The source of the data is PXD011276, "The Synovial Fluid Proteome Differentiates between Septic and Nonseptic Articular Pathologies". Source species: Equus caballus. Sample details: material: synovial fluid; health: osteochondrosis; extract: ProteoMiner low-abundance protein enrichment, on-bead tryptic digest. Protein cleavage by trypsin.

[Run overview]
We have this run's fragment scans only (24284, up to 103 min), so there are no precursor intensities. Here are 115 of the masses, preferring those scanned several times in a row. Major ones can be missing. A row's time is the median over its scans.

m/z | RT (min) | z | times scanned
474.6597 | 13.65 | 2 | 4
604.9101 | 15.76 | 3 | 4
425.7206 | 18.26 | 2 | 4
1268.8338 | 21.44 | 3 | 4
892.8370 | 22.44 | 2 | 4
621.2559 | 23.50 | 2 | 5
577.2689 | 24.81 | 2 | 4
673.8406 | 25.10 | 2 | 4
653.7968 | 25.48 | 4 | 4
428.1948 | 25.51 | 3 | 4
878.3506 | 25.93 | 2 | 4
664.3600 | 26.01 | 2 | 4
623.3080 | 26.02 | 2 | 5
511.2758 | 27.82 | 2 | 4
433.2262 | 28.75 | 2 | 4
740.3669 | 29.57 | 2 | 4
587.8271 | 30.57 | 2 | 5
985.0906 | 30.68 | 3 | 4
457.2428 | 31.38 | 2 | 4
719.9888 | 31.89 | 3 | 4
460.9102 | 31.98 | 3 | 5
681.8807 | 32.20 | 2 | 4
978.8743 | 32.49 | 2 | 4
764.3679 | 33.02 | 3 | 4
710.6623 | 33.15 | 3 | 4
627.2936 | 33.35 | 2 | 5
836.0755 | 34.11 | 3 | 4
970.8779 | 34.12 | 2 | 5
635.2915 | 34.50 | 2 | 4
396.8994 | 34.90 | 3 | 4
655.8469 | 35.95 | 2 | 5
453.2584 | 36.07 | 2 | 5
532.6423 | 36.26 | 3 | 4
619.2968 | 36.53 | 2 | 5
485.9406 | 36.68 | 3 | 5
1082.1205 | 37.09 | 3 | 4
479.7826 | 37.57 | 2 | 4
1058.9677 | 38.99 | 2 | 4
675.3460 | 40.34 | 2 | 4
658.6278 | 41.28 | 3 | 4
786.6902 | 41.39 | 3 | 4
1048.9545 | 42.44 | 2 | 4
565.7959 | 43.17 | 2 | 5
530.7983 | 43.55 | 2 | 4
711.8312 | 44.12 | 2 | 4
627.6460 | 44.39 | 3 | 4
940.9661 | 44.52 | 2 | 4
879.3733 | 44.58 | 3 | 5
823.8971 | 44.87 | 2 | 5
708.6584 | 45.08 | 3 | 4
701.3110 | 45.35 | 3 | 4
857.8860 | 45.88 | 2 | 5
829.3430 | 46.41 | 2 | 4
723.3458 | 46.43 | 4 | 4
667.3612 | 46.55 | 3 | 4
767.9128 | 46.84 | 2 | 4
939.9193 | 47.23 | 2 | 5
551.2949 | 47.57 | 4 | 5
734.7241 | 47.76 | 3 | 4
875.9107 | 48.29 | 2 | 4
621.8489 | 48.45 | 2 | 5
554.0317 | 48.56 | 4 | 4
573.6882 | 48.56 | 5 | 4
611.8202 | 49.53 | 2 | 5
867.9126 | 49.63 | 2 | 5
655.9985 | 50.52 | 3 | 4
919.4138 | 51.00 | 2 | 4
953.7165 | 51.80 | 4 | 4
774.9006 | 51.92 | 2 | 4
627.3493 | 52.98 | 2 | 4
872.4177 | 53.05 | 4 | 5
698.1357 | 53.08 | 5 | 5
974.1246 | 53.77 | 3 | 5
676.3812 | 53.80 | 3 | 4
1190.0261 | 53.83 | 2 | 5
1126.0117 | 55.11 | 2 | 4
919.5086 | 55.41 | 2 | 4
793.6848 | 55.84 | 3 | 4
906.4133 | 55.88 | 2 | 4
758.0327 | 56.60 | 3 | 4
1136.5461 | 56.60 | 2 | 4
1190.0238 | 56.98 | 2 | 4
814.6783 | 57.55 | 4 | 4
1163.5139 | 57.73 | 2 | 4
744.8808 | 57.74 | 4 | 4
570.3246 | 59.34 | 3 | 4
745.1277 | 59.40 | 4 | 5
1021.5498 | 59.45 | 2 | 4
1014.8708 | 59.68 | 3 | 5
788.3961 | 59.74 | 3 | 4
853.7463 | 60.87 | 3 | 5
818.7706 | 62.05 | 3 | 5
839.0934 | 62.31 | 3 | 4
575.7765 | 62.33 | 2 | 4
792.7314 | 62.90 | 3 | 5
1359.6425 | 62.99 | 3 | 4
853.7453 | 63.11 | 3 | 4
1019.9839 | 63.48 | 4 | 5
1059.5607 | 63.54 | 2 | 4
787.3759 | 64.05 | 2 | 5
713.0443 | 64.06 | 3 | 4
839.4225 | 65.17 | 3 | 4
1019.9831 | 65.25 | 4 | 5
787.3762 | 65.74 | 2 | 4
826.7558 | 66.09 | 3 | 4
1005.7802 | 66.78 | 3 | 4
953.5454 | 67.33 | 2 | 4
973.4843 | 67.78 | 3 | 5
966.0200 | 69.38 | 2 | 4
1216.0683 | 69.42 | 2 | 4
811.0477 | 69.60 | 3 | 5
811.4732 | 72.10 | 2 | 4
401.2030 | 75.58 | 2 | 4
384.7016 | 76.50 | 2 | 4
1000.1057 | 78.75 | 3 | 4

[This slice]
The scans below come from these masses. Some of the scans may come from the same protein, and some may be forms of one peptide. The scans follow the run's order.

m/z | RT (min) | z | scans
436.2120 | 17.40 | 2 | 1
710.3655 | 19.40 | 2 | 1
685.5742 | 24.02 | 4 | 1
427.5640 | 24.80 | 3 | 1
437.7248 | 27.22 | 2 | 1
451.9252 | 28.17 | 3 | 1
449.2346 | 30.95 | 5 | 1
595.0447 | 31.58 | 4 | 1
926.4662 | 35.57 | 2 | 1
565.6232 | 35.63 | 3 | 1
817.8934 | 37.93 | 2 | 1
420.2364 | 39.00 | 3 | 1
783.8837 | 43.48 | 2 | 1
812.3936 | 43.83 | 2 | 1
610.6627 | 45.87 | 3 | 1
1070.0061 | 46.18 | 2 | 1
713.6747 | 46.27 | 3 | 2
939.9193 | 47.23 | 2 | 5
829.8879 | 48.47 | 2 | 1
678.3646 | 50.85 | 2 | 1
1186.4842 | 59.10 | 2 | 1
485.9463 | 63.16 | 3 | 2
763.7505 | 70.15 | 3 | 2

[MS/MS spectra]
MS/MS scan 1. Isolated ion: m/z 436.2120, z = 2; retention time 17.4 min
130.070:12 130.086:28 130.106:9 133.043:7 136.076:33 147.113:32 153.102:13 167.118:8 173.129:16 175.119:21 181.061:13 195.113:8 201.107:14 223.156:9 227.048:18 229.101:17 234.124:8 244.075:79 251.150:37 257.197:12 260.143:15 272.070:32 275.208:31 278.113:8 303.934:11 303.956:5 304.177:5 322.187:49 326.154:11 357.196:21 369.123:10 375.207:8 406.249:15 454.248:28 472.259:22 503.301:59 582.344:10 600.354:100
Annotation:
- y1, 147.11
- y2, 275.21
- y3, 406.25
- y4, 503.30
- y5, 600.35
- b2, 272.07
- b3, 369.12
- y1-NH3, 130.09
- y2-H2O, 257.20
- a2, 244.08
- int. PP-CO, 167.12
- int. PP, 195.11
- int. PM-CO, 201.11
- int. PM, 229.10
- int. MK, 260.14
- int. PPM, 326.15
- int. PMK, 357.20
- int. PPMK, 454.25
- Imm-C(cam), 133.04
Peptide candidates: {"(-17.03)-QC(+57.02)PPMKK": 0.99}

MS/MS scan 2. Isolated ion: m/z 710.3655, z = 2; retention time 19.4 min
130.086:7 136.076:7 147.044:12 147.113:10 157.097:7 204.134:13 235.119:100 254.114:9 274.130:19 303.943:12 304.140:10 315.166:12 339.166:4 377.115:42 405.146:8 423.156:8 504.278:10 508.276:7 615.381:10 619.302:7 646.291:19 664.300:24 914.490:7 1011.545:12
Annotation:
- y1, 147.11
- y2, 204.13
- y5, 504.28
- y6, 619.30
- y9, 914.49
- y10, 1011.55
- b2, 235.12
- y1-NH3, 130.09
- y3-NH3, 315.17
- b3-H2O, 304.14
- int. PPVVD, 508.28
Peptide candidates: {"HPSSPPVVDTAQGK": 0.99}

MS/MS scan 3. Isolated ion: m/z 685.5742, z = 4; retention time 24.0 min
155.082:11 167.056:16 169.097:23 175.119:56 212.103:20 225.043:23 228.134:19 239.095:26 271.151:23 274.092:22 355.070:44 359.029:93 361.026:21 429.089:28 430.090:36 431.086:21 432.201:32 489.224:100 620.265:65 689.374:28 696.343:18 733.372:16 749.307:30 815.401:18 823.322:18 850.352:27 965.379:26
Annotation: -
Peptide candidates: unknown

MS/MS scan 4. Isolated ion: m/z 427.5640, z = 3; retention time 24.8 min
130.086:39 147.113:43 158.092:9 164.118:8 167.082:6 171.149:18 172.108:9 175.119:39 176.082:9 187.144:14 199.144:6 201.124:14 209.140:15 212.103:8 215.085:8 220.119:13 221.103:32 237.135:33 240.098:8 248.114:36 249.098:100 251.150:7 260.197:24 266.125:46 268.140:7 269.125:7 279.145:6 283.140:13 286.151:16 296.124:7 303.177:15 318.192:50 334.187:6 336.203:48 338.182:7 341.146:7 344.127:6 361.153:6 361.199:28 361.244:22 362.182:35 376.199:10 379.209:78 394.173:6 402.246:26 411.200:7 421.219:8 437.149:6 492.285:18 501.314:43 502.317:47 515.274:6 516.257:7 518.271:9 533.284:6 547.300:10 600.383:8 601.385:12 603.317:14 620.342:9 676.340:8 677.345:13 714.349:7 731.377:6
Annotation:
- y1, 147.11
- y2, 260.20
- y3, 361.24
- y4, 492.29
- y5, 620.34
- b2, 266.13
- b3, 379.21
- b5, 533.28
- y1-NH3, 130.09
- y5-NH3, 603.32
- y6-NH3, 731.38
- b2-H2O, 248.11
- b2-NH3, 249.10
- b3-H2O, 361.20
- b3-NH3, 362.18
- b5-H2O, 515.27
- b5-NH3, 516.26
- int. HL, 251.15
- int. PGQ, 283.14
- int. QMT, 361.15
- int. PGQQ, 411.20
Peptide candidates: {"QHLPGQQMTLK": 0.99}

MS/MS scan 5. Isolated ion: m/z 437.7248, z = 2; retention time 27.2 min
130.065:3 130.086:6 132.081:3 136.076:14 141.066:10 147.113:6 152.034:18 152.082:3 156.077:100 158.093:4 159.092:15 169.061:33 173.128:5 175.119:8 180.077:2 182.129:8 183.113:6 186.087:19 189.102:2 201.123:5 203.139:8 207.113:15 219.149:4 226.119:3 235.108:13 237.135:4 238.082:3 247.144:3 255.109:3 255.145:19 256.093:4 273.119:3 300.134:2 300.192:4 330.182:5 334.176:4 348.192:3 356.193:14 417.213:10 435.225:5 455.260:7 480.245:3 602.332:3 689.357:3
Annotation:
- y1, 156.08
- y2, 255.15
- y3, 356.19
- y4, 455.26
- y5, 602.33
- y6, 689.36
- b2, 186.09
- b3, 273.12
- y2-H2O, 237.14
- b2-NH3, 169.06
- b3-H2O, 255.11
- b3-NH3, 256.09
- a2, 158.09
- int. VT-CO, 173.13
- int. VT-H2O, 183.11
- int. VT, 201.12
- int. SF-CO, 207.11
- int. FV-CO, 219.15
- int. SF, 235.11
- int. FV, 247.14
- int. VTV, 300.19
- int. FVT-H2O, 330.18
- int. SFV, 334.18
- int. FVT, 348.19
- int. SFVT, 435.23
Peptide candidates: {"GQSFVTVH": 0.99}

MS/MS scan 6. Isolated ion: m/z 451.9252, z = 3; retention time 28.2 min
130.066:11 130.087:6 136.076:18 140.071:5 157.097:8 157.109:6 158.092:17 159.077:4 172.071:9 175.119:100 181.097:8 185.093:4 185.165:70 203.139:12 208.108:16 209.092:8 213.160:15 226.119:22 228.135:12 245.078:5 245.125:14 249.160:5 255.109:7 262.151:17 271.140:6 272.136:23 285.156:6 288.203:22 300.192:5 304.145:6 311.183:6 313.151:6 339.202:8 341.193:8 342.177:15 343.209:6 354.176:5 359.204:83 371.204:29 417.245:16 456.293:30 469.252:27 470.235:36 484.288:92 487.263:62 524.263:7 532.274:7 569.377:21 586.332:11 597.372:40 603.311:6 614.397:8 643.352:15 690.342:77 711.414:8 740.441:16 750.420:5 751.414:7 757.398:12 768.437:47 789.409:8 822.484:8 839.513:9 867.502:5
Annotation:
- y1, 175.12
- y2, 262.15
- y3, 359.20
- y4, 487.26
- y5, 586.33
- y6, 643.35
- y7, 757.40
- b2, 272.14
- b3, 371.20
- b4, 484.29
- b5, 597.37
- b6, 711.41
- b7, 768.44
- b8, 867.50
- y1-H2O, 157.11
- y1-NH3, 158.09
- y2-NH3, 245.13
- y3-H2O, 341.19
- y3-NH3, 342.18
- y4-H2O, 469.25
- y4-NH3, 470.24
- y5-NH3++, 285.16
- b2-NH3, 255.11
- b3-NH3, 354.18
- b7-H2O, 750.42
- b7-NH3, 751.41
- a3, 343.21
- a4, 456.29
- a5, 569.38
- a7, 740.44
- a8, 839.51
- int. GV, 157.10
- int. NG, 172.07
- int. PS, 185.09
- int. VL-CO, 185.17
- int. VL, 213.16
- int. QP, 226.12
- int. LN, 228.14
- int. NGV, 271.14
- int. QPS, 313.15
Peptide candidates: {"RDVLLNGVQPSR": 0.99}

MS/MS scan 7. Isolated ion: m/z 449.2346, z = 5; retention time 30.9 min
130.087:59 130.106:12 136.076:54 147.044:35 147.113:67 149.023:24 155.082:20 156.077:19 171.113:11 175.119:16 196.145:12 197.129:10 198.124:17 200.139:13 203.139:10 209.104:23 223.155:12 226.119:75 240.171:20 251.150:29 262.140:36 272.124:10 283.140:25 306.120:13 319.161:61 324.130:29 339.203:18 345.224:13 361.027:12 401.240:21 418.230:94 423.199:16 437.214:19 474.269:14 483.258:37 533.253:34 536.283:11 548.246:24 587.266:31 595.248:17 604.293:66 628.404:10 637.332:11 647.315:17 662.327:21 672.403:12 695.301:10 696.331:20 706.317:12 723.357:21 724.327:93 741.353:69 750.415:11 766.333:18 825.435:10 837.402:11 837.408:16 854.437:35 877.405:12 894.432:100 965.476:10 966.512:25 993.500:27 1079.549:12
Annotation:
- y1, 147.11
- y2, 262.14
- y3, 319.16
- y4, 418.23
- y5, 533.25
- y6, 604.29
- y7, 741.35
- y8, 854.44
- y10, 1079.55
- b2, 200.14
- b5, 587.27
- b6, 724.33
- b7, 837.41
- b8, 894.43
- b9, 993.50
- y1-NH3, 130.09
- y9-NH3, 965.48
- b6-H2O, 706.32
- b8-NH3, 877.41
- a6, 696.33
- int. GP, 155.08
- int. LG, 171.11
- int. PQ-CO, 198.12
- int. HA, 209.10
- int. HL-CO, 223.16
- int. PQ, 226.12
- int. HL, 251.15
- int. DVG, 272.12
- int. GPQ, 283.14
- int. HAD, 324.13
- int. PQL, 339.20
- int. HADV, 423.20
- int. EHLG, 437.21
- int. PQLHAD, 662.33
Peptide candidates: {"KAEEEHLGVLGPQLHADVGDK": 0.99}

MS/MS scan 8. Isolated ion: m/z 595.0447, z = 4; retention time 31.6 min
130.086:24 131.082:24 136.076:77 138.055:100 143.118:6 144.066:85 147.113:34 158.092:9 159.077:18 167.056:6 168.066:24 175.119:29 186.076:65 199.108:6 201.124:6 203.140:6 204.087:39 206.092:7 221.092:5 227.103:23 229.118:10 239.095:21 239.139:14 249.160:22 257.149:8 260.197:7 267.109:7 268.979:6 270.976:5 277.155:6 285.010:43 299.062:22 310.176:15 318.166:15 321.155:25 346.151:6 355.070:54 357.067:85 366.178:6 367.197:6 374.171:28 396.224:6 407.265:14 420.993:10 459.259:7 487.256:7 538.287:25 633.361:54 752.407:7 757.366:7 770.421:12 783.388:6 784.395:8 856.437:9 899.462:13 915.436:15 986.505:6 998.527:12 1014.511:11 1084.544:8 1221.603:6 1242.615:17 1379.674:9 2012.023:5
Annotation:
- y1, 147.11
- y2, 260.20
- y3, 407.27
- y5, 633.36
- y6, 770.42
- y7, 899.46
- y8, 998.53
- b2, 159.08
- b8, 784.40
- b9, 915.44
- b10, 1014.51
- b12, 1242.62
- b13, 1379.67
- y1-NH3, 130.09
- y6-H2O, 752.41
- a2, 131.08
- a10, 986.51
- HexNAc fragment oxonium, 138.06
- HexNAc fragment oxonium, 144.07
- HexNAc-2H2O oxonium, 168.07
- HexNAc-H2O oxonium, 186.08
- HexNAc oxonium, 204.09
- Y0, 2012.02
- int. PT, 199.11
- int. VE-CO, 201.12
- int. PE, 227.10
- int. VE, 229.12
- int. EH, 267.11
- int. VEH, 366.18
- int. PEF, 374.17
- int. PEFL, 487.26
Peptide candidates: {"ASPTRPSSMVVEHPEFLK, carrying O-linked sugar of composition HexNAc1Hex1 (+365.132 Da) at an undetermined site": 0.90}

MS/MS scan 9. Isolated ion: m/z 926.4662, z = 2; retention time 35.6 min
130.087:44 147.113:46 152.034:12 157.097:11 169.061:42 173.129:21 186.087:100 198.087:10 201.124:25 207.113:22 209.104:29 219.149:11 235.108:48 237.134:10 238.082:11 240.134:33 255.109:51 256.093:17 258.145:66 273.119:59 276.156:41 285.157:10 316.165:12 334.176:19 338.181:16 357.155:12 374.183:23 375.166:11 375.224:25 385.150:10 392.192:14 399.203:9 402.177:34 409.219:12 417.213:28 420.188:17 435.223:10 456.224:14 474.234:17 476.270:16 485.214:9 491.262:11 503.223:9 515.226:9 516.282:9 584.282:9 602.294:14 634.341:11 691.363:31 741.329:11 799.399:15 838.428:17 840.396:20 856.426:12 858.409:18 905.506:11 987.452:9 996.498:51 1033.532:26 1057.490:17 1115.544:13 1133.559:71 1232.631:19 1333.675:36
Compared with scan 5, the neutral mass is about 977.48 Da heavier. Shared peaks include that scan's b2 and b3. Moved by the same mass: that scan's y1 to 1133.56 (y11 here), y2 to 1232.63 (y12 here), y3 to 1333.68 (y13 here).
Annotation:
- y1, 147.11
- y2, 276.16
- y3, 375.22
- y4, 476.27
- y6, 634.34
- y7, 691.36
- y8, 838.43
- y10, 996.50
- y11, 1133.56
- y12, 1232.63
- y13, 1333.68
- b2, 186.09
- b3, 273.12
- b4, 420.19
- b8, 856.43
- y1-NH3, 130.09
- y2-H2O, 258.15
- y11-H2O, 1115.54
- b2-NH3, 169.06
- b3-H2O, 255.11
- b3-NH3, 256.09
- b4-H2O, 402.18
- b6-H2O, 602.29
- a4, 392.19
- int. VT-CO, 173.13
- int. VT, 201.12
- int. SF-CO, 207.11
- int. HA, 209.10
- int. SF, 235.11
- int. VH, 237.13
- int. SFV-H2O, 316.17
- int. SFV, 334.18
- int. TVH, 338.18
- int. TVHA, 409.22
- int. SFVT, 435.22
Peptide candidates: {"GQSFVTVHASFGGTTVEK": 0.99}

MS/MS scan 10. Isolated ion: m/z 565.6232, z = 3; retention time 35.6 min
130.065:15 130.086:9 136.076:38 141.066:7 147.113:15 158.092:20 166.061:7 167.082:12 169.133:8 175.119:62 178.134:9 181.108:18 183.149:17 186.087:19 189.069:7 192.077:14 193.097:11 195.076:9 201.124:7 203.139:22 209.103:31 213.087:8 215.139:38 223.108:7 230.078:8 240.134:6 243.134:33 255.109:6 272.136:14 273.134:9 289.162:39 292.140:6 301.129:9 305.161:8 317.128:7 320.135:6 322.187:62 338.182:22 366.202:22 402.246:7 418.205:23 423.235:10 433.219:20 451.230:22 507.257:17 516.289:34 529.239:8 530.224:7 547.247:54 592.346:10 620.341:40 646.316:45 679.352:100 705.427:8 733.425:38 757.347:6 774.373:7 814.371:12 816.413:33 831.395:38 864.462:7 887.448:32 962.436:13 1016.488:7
Annotation:
- y1, 175.12
- y2, 289.16
- y3, 418.21
- y4, 547.25
- y5, 646.32
- y6, 774.37
- y7, 831.40
- y8, 962.44
- b5, 507.26
- b6, 620.34
- b7, 733.43
- b8, 864.46
- y1-NH3, 158.09
- y2-NH3, 272.14
- y4-H2O, 529.24
- y4-NH3, 530.22
- y6-NH3, 757.35
- y7-NH3, 814.37
- b3-NH3, 240.13
- a6, 592.35
- a7, 705.43
- int. MGQ, 317.13
- Imm-Y, 136.08
Peptide candidates: {"KGASYLLMGQVEENR": 0.99}

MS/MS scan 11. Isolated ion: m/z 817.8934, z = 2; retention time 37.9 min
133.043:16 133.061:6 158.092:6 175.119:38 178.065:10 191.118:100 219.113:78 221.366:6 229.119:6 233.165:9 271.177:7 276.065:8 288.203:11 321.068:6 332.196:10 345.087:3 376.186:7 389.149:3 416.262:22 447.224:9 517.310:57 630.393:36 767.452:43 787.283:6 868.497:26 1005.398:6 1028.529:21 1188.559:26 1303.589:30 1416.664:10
Annotation:
- y1, 175.12
- y2, 288.20
- y3, 416.26
- y4, 517.31
- y5, 630.39
- y6, 767.45
- y7, 868.50
- y8, 1028.53
- y9, 1188.56
- y10, 1303.59
- y11, 1416.66
- b2, 219.11
- b3, 332.20
- b4, 447.22
- b8, 1005.40
- y1-NH3, 158.09
- y2-NH3, 271.18
- a2, 191.12
- int. LD, 229.12
- int. DC(+57.02), 276.07
- int. C(+57.02)C(+57.02), 321.07
- int. FLD, 376.19
- int. LDC(+57.02), 389.15
- Imm-C(cam), 133.04
Peptide candidates: {"AFLDC(+57.02)C(+57.02)THITQLR": 0.99}

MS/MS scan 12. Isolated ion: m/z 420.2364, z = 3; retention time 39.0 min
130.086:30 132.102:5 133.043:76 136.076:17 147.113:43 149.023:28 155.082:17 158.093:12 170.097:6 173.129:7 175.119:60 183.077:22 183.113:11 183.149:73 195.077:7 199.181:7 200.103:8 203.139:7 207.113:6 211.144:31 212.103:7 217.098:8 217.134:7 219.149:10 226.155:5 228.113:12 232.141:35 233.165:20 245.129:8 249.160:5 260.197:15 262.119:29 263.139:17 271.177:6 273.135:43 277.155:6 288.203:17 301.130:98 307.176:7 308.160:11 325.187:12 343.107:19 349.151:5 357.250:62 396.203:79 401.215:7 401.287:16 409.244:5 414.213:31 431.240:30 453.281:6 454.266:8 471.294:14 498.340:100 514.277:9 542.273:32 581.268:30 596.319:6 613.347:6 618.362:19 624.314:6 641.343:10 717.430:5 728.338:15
Annotation:
- y1, 147.11
- y2, 260.20
- y3, 357.25
- y4, 471.29
- y5, 618.36
- y6, 717.43
- b2, 301.13
- b3, 414.21
- b4, 542.27
- b5, 641.34
- y1-NH3, 130.09
- y4-H2O, 453.28
- y4-NH3, 454.27
- b3-H2O, 396.20
- b5-NH3, 624.31
- a2, 273.14
- a4, 514.28
- a5, 613.35
- int. NPI, 325.19
- Imm-Y, 136.08
Peptide candidates: {"HYLQVFNPIK": 0.99}

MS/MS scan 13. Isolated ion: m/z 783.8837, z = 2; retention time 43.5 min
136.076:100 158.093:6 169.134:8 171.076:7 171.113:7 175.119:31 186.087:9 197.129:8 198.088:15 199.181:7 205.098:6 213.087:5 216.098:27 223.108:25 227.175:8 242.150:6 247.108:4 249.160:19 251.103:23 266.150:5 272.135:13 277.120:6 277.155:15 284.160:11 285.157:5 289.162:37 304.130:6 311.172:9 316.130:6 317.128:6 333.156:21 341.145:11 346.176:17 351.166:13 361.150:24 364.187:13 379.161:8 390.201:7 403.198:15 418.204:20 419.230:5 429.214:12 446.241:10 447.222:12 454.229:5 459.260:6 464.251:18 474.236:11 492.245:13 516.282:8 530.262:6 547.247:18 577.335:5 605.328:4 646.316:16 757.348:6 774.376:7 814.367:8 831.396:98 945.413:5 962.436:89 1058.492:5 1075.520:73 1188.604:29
Relative to scan 10, the neutral mass is about 128.09 Da lighter. Recurring here: scan 10's y1, y2, y3, y4, y5, y6, y7 and y8. Moved by the same mass: that scan's b5 to 379.16 (b4 here), b6 to 492.25 (b5 here), b7 to 605.33 (b6 here).
Annotation:
- y1, 175.12
- y2, 289.16
- y3, 418.20
- y4, 547.25
- y5, 646.32
- y6, 774.38
- y7, 831.40
- y8, 962.44
- y9, 1075.52
- y10, 1188.60
- b3, 216.10
- b4, 379.16
- b5, 492.25
- b6, 605.33
- y1-NH3, 158.09
- y2-NH3, 272.14
- y6-NH3, 757.35
- y7-NH3, 814.37
- y8-NH3, 945.41
- y9-NH3, 1058.49
- b3-H2O, 198.09
- b4-H2O, 361.15
- b5-H2O, 474.24
- a4, 351.17
- a5, 464.25
- a6, 577.34
- int. GQ, 186.09
- int. LL-CO, 199.18
- int. SY-CO, 223.11
- int. LL, 227.18
- int. YL-CO, 249.16
- int. SY, 251.10
- int. YL, 277.16
- int. GQV, 285.16
- int. MGQ, 317.13
- int. SYL-H2O, 346.18
- int. SYL, 364.19
- Imm-Y, 136.08
Peptide candidates: {"GASYLLMGQVEENR": 0.99}

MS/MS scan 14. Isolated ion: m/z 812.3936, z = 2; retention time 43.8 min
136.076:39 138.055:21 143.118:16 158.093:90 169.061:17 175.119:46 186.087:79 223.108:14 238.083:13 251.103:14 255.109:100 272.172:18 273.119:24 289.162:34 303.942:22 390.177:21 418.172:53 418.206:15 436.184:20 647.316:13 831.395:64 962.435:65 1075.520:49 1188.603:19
Relative to scan 13, this peptide measures about 57.02 Da heavier. The peaks in common include scan 13's y1, y2, y3, y7, y8, y9 and y10. Moved by the same mass: that scan's b3 to 273.12, b4 to 436.18.
Annotation:
- y1, 175.12
- y2, 289.16
- y3, 418.21
- y7, 831.40
- y8, 962.44
- y9, 1075.52
- y10, 1188.60
- b2, 186.09
- b3, 273.12
- b4, 436.18
- b3-H2O, 255.11
- b4-H2O, 418.17
- a2, 158.09
- int. SY-CO, 223.11
- int. SY, 251.10
- Imm-Y, 136.08
Peptide candidates: {"(+57.02)-GASYLLMGQVEENR": 0.65}

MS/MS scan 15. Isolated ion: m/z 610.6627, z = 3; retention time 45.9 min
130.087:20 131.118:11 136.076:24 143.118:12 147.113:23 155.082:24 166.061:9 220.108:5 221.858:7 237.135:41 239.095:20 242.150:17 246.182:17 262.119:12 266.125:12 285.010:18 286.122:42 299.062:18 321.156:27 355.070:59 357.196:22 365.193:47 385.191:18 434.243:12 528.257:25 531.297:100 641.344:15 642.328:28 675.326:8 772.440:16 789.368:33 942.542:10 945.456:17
Annotation:
- y1, 147.11
- y2, 246.18
- y4, 434.24
- y5, 531.30
- y7, 772.44
- y9, 942.54
- b2, 237.14
- b3, 365.19
- b4, 528.26
- b5, 675.33
- b6, 789.37
- b8, 945.46
- y1-NH3, 130.09
- y6-NH3, 642.33
- b11-H2O++, 641.34
- int. PG, 155.08
- int. IQ, 242.15
- int. FN, 262.12
- int. HQ, 266.13
- int. PGM, 286.12
- int. PGMV, 385.19
- Imm-Y, 136.08
Peptide candidates: {"VHQYFNVGLIQPGMVK": 0.99}

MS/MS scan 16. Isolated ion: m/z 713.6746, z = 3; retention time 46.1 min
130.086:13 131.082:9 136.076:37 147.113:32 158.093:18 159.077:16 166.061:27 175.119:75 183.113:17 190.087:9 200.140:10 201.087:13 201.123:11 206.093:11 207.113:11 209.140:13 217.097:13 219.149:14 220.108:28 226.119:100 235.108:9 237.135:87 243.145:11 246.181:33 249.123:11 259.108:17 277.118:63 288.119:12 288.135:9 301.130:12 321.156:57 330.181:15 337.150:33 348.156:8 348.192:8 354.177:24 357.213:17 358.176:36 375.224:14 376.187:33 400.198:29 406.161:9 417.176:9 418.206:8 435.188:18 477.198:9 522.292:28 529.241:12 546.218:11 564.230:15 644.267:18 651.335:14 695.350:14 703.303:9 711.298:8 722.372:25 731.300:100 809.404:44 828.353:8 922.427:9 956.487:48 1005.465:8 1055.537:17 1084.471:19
Annotation:
- y1, 147.11
- y2, 246.18
- y3, 375.22
- y4, 522.29
- y5, 651.34
- y6, 722.37
- y7, 809.40
- y9, 1055.54
- b2, 237.14
- b3, 400.20
- b4, 529.24
- b5, 644.27
- b6, 731.30
- b7, 828.35
- b9, 1084.47
- y1-NH3, 130.09
- y3-H2O, 357.21
- a2, 209.14
- a6, 703.30
- int. SA-CO, 131.08
- int. SA, 159.08
- int. AE, 201.09
- int. FS-CO, 207.11
- int. FS-H2O, 217.10
- int. PQ, 226.12
- int. FS, 235.11
- int. EF-CO, 249.12
- int. EF-H2O, 259.11
- int. EF, 277.12
- int. SAE, 288.12
- int. HY, 301.13
- int. AEF, 348.16
- int. PQQ, 354.18
- int. FEV-H2O, 358.18
- int. FEV, 376.19
- int. EFE, 406.16
- int. FSAE, 435.19
- int. AEFE, 477.20
- Imm-Y, 136.08
Peptide candidates: {"VHYEDSPQQVFSAEFEVK": 0.99}

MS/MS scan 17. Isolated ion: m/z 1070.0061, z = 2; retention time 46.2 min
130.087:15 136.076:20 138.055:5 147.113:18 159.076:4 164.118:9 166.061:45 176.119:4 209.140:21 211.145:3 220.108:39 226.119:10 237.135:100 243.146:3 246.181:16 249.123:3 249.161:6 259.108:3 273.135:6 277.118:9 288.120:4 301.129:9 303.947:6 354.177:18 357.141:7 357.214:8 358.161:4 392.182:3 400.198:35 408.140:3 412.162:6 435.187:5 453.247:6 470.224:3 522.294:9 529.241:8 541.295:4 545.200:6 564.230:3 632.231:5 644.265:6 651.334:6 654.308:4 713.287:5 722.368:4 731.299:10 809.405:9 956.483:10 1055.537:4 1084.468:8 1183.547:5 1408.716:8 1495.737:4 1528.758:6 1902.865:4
The same neutral mass as scan 16, at another charge and at about the same time. Shared peaks include scan 16's b9, y1, y2, y4, y5, y6, y7 and y9.
Annotation:
- y1, 147.11
- y2, 246.18
- y4, 522.29
- y5, 651.33
- y6, 722.37
- y7, 809.41
- y8, 956.48
- y9, 1055.54
- y12, 1408.72
- y13, 1495.74
- y16, 1902.87
- b2, 237.14
- b3, 400.20
- b4, 529.24
- b5, 644.27
- b6, 731.30
- b9, 1084.47
- b10, 1183.55
- y1-NH3, 130.09
- y3-H2O, 357.21
- b6-H2O, 713.29
- a2, 209.14
- int. SA, 159.08
- int. PQ, 226.12
- int. EF-CO, 249.12
- int. EF-H2O, 259.11
- int. HY-CO, 273.14
- int. EF, 277.12
- int. SAE, 288.12
- int. HY, 301.13
- int. PQQ, 354.18
- int. YED, 408.14
- int. FSAE, 435.19
- int. PQQV, 453.25
- int. HYED, 545.20
- Imm-Y, 136.08
Peptide candidates: {"VHYEDSPQQVFSAEFEVK": 0.99}

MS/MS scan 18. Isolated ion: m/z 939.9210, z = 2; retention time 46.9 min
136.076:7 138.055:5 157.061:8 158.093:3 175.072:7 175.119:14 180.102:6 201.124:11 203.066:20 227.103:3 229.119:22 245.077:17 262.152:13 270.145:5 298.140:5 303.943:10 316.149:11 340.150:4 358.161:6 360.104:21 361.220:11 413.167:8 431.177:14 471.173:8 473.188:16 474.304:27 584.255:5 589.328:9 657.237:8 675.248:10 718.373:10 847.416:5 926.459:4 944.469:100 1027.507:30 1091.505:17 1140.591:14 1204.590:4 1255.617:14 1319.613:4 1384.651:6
Annotation:
- y1, 175.12
- y2, 262.15
- y3, 361.22
- y4, 474.30
- y5, 589.33
- y6, 718.37
- y7, 847.42
- y8, 944.47
- y9, 1091.51
- y10, 1204.59
- y11, 1319.61
- b2, 203.07
- b3, 316.15
- b4, 431.18
- b6, 675.25
- y1-NH3, 158.09
- y8-H2O, 926.46
- y9-CH4SO, 1027.51
- y10-CH4SO, 1140.59
- y11-CH4SO, 1255.62
- y12-CH4SO, 1384.65
- b3-H2O, 298.14
- b4-H2O, 413.17
- b6-H2O, 657.24
- a2, 175.07
- int. DL-CO, 201.12
- int. PE, 227.10
- int. DL, 229.12
- int. DE, 245.08
- int. LDE-H2O, 340.15
- int. LDE, 358.16
- int. DED, 360.10
- int. PEED, 471.17
- int. DLDE, 473.19
- int. PEEDI, 584.26
Peptide candidates: {"SDLDEDIM(+15.99)PEEDIVSR": 0.99}

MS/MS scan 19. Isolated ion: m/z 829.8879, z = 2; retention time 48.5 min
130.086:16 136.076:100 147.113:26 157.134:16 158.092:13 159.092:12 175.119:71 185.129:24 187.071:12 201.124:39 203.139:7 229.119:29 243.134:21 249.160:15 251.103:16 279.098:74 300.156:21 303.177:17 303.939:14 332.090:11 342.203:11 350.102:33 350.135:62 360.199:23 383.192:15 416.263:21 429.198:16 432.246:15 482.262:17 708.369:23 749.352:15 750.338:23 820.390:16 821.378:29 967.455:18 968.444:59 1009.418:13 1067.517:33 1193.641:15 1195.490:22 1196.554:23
Annotation:
- y1, 175.12
- y8, 750.34
- y9, 821.38
- y10, 968.44
- y11, 1067.52
- y12, 1196.55
- b2, 279.10
- b3, 350.14
- y1-NH3, 158.09
- b7-H2O, 820.39
- a2, 251.10
- int. AL-CO, 157.13
- int. AL, 185.13
- int. DA, 187.07
- int. EV-CO, 201.12
- int. EV, 229.12
- int. LE, 243.13
- int. DAL, 300.16
- int. LEV, 342.20
- int. DALE, 429.20
- Imm-Y, 136.08
Peptide candidates: {"YDALEVFAGSGTSGQ(+0.98)R": 0.30}

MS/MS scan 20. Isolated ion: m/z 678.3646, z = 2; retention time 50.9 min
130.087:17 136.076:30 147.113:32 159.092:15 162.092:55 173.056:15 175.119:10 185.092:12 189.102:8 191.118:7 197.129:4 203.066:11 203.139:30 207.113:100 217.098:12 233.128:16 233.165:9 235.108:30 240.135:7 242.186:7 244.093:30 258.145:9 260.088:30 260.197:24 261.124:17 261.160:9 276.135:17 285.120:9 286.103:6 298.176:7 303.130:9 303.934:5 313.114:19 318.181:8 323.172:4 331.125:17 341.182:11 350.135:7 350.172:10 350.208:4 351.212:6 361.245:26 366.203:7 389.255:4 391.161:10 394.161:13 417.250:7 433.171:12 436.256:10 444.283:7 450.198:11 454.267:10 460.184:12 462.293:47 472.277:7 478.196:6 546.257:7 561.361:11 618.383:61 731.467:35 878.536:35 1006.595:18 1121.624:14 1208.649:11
Annotation:
- y1, 147.11
- y2, 260.20
- y3, 361.25
- y4, 462.29
- y5, 561.36
- y6, 618.38
- y7, 731.47
- y8, 878.54
- y10, 1006.60
- y11, 1121.62
- y12, 1208.65
- b2, 235.11
- b3, 350.14
- b5, 478.20
- y1-NH3, 130.09
- y2-H2O, 242.19
- y4-H2O, 444.28
- b2-H2O, 217.10
- b5-H2O, 460.18
- a2, 207.11
- a5, 450.20
- int. DG, 173.06
- int. SD, 203.07
- int. FL-CO, 233.17
- int. GVT-H2O, 240.14
- int. DGA, 244.09
- int. GVT, 258.15
- int. SDG, 260.09
- int. FL, 261.16
- int. GAF, 276.14
- int. FLG, 318.18
- int. SDGA, 331.13
- int. DGAF, 391.16
- int. FLGV, 417.25
Peptide candidates: {"FSDGAFLGVTTLK": 0.99}

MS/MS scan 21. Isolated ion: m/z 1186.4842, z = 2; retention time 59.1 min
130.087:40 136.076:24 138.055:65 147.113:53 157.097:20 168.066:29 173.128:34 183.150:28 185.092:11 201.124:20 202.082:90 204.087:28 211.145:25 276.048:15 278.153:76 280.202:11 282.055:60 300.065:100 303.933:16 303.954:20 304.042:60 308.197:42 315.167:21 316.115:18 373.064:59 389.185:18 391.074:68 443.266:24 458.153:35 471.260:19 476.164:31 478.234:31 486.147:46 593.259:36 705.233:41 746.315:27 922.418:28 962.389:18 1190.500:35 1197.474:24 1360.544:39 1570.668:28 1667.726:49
Annotation:
- y1, 147.11
- y2, 278.15
- y4, 478.23
- y5, 593.26
- y8, 922.42
- y10, 1197.47
- y11, 1360.54
- y13, 1570.67
- y14, 1667.73
- b2, 304.04
- b3, 391.07
- b6, 705.23
- y1-NH3, 130.09
- y3-H2O, 389.19
- b3-H2O, 373.06
- b4-H2O, 486.15
- a2, 276.05
- int. SP-CO, 157.10
- int. SI-CO, 173.13
- int. PL-CO, 183.15
- int. SP, 185.09
- int. SI, 201.12
- int. NS, 202.08
- int. PL, 211.15
- int. PPL, 308.20
- int. SIN, 315.17
- int. DAE, 316.12
- int. PPLY, 471.26
- int. PPLYC(+57.02)D, 746.32
- Imm-Y, 136.08
Peptide candidates: {"C(+39.99)C(+57.02)SINSPPLYC(+57.02)DSEIDAEMK": 0.90}

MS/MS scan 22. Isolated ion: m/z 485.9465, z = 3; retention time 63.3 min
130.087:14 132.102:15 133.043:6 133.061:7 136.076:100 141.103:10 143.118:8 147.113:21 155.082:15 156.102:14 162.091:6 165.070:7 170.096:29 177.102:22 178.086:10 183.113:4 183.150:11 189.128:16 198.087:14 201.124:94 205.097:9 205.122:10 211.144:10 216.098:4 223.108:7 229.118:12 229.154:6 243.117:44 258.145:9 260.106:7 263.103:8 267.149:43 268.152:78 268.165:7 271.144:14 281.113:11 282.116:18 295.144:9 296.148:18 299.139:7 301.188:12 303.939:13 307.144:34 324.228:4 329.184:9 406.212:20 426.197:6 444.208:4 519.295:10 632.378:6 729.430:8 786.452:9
Annotation:
- y1, 147.11
- y2, 307.14
- y3, 406.21
- y4, 519.30
- y5, 632.38
- y6, 729.43
- y7, 786.45
- b2, 229.12
- b5, 444.21
- y1-NH3, 130.09
- b5-H2O, 426.20
- a2, 201.12
- int. ASG-H2O, 198.09
- int. ASG, 216.10
- int. SGL, 258.15
- int. IGP, 268.17
- int. PLI, 324.23
- int. IASG, 329.18
- Imm-C(cam), 133.04
Peptide candidates: {"DIASGLIGPLIVC(+57.02)K": 0.99}

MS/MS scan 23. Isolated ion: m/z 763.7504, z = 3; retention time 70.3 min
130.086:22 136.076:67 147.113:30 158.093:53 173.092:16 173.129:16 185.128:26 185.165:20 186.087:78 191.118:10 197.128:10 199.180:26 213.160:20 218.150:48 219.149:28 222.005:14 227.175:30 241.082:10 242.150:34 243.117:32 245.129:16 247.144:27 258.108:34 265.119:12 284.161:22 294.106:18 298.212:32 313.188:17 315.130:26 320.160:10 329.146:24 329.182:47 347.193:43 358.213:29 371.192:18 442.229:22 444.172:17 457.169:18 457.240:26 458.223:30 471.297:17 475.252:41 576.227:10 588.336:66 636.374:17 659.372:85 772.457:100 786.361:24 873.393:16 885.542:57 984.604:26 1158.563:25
Annotation:
- y1, 147.11
- y2, 218.15
- y3, 347.19
- y4, 475.25
- y5, 588.34
- y6, 659.37
- y7, 772.46
- y8, 885.54
- y9, 984.60
- b2, 186.09
- b3, 315.13
- b4, 444.17
- b7, 786.36
- b8, 873.39
- b11, 1158.56
- y1-NH3, 130.09
- y3-H2O, 329.18
- y4-H2O, 457.24
- y4-NH3, 458.22
- a2, 158.09
- int. TA, 173.09
- int. IA, 185.13
- int. VL-CO, 185.17
- int. LI-CO, 199.18
- int. VL, 213.16
- int. FV-CO, 219.15
- int. LI, 227.18
- int. LQ, 242.15
- int. FV, 247.14
- int. QE, 258.11
- int. LIA, 298.21
- int. ALQ, 313.19
- int. TAF, 320.16
- int. QEA, 329.15
- int. LQE, 371.19
- int. ALQE, 442.23
Peptide candidates: {"NAEEKDVSLTAFVLIALQEAK": 0.99}

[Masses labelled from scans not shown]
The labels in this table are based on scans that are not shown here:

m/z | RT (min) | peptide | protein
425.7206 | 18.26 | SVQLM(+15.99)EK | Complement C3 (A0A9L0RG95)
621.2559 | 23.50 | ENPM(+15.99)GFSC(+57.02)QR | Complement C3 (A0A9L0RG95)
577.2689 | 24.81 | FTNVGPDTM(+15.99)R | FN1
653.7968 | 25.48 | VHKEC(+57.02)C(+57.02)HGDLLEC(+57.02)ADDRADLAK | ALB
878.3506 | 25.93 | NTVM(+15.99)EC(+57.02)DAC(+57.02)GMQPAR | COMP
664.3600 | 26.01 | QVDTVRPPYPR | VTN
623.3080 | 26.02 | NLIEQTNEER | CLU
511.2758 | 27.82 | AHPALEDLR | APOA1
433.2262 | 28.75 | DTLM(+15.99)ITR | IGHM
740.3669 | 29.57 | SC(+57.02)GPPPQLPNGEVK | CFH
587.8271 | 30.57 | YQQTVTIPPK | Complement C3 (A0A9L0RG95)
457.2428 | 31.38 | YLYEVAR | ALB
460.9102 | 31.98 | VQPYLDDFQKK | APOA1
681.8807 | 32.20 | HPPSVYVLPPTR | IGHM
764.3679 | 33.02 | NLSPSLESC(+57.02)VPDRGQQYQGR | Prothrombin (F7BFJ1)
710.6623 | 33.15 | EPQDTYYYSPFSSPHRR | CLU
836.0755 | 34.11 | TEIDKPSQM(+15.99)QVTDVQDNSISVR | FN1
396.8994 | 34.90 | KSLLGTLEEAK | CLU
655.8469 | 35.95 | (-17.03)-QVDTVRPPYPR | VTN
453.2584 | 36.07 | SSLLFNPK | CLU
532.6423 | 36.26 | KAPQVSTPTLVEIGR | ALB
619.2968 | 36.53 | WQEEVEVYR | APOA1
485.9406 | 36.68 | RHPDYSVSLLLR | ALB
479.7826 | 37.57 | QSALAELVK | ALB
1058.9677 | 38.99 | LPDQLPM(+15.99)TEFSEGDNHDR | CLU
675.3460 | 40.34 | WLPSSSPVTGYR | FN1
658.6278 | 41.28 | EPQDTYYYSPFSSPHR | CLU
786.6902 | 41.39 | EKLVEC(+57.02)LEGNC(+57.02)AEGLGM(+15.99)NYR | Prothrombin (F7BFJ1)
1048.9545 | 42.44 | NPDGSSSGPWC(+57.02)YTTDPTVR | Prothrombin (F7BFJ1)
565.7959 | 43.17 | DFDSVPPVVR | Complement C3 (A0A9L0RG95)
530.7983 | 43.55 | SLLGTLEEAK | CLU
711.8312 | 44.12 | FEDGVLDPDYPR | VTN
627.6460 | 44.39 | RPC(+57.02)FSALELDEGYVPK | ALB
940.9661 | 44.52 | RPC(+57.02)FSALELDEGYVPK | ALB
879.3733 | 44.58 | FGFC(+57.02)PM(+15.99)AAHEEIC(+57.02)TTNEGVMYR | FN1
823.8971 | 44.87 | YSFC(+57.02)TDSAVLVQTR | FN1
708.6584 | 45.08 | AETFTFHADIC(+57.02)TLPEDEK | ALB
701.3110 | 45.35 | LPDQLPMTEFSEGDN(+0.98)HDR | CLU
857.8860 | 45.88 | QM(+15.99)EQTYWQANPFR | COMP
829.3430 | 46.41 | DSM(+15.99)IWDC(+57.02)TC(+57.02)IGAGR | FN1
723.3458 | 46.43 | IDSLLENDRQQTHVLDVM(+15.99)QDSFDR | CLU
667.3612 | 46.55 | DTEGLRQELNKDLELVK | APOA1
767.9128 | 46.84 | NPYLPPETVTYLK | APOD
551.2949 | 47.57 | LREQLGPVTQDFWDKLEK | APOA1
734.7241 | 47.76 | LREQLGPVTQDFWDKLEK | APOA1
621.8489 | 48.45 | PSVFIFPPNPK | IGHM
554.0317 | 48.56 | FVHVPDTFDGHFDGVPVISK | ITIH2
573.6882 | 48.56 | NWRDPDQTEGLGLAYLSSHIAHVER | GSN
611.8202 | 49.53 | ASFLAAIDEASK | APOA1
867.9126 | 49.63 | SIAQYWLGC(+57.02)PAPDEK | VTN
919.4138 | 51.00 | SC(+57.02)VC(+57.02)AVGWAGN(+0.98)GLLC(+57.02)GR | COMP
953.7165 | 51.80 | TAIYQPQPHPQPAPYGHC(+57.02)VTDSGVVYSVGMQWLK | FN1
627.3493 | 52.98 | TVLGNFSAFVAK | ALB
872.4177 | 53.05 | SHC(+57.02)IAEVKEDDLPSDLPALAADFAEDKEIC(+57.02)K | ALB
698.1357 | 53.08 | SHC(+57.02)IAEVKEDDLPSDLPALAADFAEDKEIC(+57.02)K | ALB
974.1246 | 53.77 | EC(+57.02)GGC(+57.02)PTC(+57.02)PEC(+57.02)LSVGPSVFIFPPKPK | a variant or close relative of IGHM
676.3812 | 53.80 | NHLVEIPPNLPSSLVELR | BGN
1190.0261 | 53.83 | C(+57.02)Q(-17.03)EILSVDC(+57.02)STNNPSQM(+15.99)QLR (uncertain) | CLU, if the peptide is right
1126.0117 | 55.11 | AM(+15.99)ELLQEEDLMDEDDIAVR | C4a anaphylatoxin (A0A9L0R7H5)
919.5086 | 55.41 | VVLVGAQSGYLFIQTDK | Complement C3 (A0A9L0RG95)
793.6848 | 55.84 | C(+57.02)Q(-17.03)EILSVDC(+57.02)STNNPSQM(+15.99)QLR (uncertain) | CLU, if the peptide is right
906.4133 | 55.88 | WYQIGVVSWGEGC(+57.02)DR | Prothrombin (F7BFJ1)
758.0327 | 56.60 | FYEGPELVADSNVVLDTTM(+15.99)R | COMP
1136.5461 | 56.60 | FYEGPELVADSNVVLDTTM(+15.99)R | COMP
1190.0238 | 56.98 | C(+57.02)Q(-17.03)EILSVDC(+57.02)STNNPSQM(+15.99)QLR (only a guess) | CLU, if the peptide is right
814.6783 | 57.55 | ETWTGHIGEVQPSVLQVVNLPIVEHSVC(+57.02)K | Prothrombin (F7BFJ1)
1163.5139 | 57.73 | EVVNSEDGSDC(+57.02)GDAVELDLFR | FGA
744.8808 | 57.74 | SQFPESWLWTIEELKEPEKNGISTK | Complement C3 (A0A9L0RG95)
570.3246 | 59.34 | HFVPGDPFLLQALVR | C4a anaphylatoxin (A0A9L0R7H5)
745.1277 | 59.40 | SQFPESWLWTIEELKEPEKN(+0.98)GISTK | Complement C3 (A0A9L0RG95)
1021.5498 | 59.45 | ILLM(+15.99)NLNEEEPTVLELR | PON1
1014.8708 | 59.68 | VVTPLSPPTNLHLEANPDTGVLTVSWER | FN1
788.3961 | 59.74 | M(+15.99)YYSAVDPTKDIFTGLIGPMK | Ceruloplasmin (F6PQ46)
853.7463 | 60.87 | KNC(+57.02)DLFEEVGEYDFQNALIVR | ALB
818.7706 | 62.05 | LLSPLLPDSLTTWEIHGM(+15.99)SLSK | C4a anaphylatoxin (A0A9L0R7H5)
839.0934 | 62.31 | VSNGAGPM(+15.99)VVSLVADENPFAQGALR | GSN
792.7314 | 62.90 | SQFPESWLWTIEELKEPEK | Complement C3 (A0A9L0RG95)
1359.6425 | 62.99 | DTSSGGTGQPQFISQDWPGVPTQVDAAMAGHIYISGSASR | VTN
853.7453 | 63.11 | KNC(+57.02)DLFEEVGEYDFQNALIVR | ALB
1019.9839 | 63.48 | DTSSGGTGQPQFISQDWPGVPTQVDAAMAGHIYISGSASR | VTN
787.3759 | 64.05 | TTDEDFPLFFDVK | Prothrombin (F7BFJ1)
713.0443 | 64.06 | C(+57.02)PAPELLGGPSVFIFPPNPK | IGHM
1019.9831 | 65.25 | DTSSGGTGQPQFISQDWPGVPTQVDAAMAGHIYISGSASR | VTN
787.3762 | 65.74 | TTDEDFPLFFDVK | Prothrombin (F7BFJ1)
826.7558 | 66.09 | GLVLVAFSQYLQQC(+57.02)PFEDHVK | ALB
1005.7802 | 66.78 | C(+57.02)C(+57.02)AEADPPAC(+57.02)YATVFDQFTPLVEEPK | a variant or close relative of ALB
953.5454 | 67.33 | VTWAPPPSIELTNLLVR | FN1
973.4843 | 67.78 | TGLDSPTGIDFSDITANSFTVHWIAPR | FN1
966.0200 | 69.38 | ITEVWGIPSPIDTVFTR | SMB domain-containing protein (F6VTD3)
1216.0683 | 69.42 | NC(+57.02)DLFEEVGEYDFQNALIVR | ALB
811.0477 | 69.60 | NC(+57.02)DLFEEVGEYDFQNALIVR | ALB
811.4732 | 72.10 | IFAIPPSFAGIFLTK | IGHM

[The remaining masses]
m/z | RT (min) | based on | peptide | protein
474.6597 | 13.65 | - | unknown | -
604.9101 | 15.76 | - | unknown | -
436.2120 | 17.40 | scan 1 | (-17.03)-QC(+57.02)PPMKK | PCOLCE
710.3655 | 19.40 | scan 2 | HPSSPPVVDTAQGK | Carboxylic ester hydrolase (A0A9L0SFT5)
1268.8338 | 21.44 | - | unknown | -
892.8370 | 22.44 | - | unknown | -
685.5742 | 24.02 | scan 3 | unknown | -
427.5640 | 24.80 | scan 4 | QHLPGQQMTLK | Complement C3 (A0A9L0RG95)
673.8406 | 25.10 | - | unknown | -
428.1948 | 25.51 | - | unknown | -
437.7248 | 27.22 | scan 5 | GQSFVTVH | Complement C3 (A0A9L0RG95)
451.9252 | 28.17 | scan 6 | RDVLLNGVQPSR | Complement C3 (A0A9L0RG95)
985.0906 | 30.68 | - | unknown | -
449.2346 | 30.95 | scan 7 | KAEEEHLGVLGPQLHADVGDK | Ceruloplasmin (F6PQ46)
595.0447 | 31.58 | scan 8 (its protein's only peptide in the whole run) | ASPTRPSSMVVEHPEFLK with O-linked sugar of composition HexNAc1Hex1 (+365.132 Da); the site is not settled | GSN (rests on one peptide)
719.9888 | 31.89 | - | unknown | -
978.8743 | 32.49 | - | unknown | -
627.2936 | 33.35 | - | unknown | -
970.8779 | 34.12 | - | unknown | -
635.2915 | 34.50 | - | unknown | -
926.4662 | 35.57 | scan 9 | GQSFVTVHASFGGTTVEK | Complement C3 (A0A9L0RG95)
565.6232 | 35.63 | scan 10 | KGASYLLMGQVEENR | PCOLCE
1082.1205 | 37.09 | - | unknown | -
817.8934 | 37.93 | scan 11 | AFLDC(+57.02)C(+57.02)THITQLR | Complement C3 (A0A9L0RG95)
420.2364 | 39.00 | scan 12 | HYLQVFNPIK | Ceruloplasmin (F6PQ46)
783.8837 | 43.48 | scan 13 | GASYLLMGQVEENR | PCOLCE
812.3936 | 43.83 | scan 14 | (+57.02)-GASYLLMGQVEENR (uncertain) | PCOLCE, if the peptide is right
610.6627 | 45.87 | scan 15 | VHQYFNVGLIQPGMVK | Complement C3 (A0A9L0RG95)
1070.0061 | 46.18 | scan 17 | VHYEDSPQQVFSAEFEVK | Complement C3 (A0A9L0RG95)
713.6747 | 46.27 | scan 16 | VHYEDSPQQVFSAEFEVK | Complement C3 (A0A9L0RG95)
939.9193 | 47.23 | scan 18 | SDLDEDIM(+15.99)PEEDIVSR | Complement C3 (A0A9L0RG95)
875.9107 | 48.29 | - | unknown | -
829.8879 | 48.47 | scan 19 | YDALEVFAGSGTSGQ(+0.98)R (only a guess) | PCOLCE, if the peptide is right
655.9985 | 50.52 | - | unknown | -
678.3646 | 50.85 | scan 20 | FSDGAFLGVTTLK | CHAD
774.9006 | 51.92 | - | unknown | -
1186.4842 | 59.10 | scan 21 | C(+39.99)C(+57.02)SINSPPLYC(+57.02)DSEIDAEMK | Vitamin D-binding protein (F6T0P6)
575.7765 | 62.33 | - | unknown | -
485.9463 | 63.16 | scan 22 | DIASGLIGPLIVC(+57.02)K | Ceruloplasmin (F6PQ46)
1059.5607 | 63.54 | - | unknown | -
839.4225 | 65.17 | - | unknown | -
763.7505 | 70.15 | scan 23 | NAEEKDVSLTAFVLIALQEAK | Complement C3 (A0A9L0RG95)
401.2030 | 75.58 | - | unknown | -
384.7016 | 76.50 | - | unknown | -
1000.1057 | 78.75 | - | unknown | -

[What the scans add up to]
- Scans 1, 10 and 13: 3 peptides of Procollagen C-endopeptidase enhancer (PCOLCE, F6WZ69). These scans cover residues 445-465 of its 495 residues. Scans 14 and 19 may belong here too.
- Scans 4, 5, 6, 9, 11, 15, 16, 17, 18 and 23: 9 peptides of Complement C3 (C3, A0A9L0RG95). These scans cover residues 175-192, 281-298, 377-388, 646-656, 796-808, 822-837, 1208-1228 and 1536-1551 of its 1736 residues.
- Scans 7, 12 and 22: 3 peptides of Ceruloplasmin (CP, F6PQ46). These scans cover residues 187-200, 799-819 and 901-910 of its 1066 residues.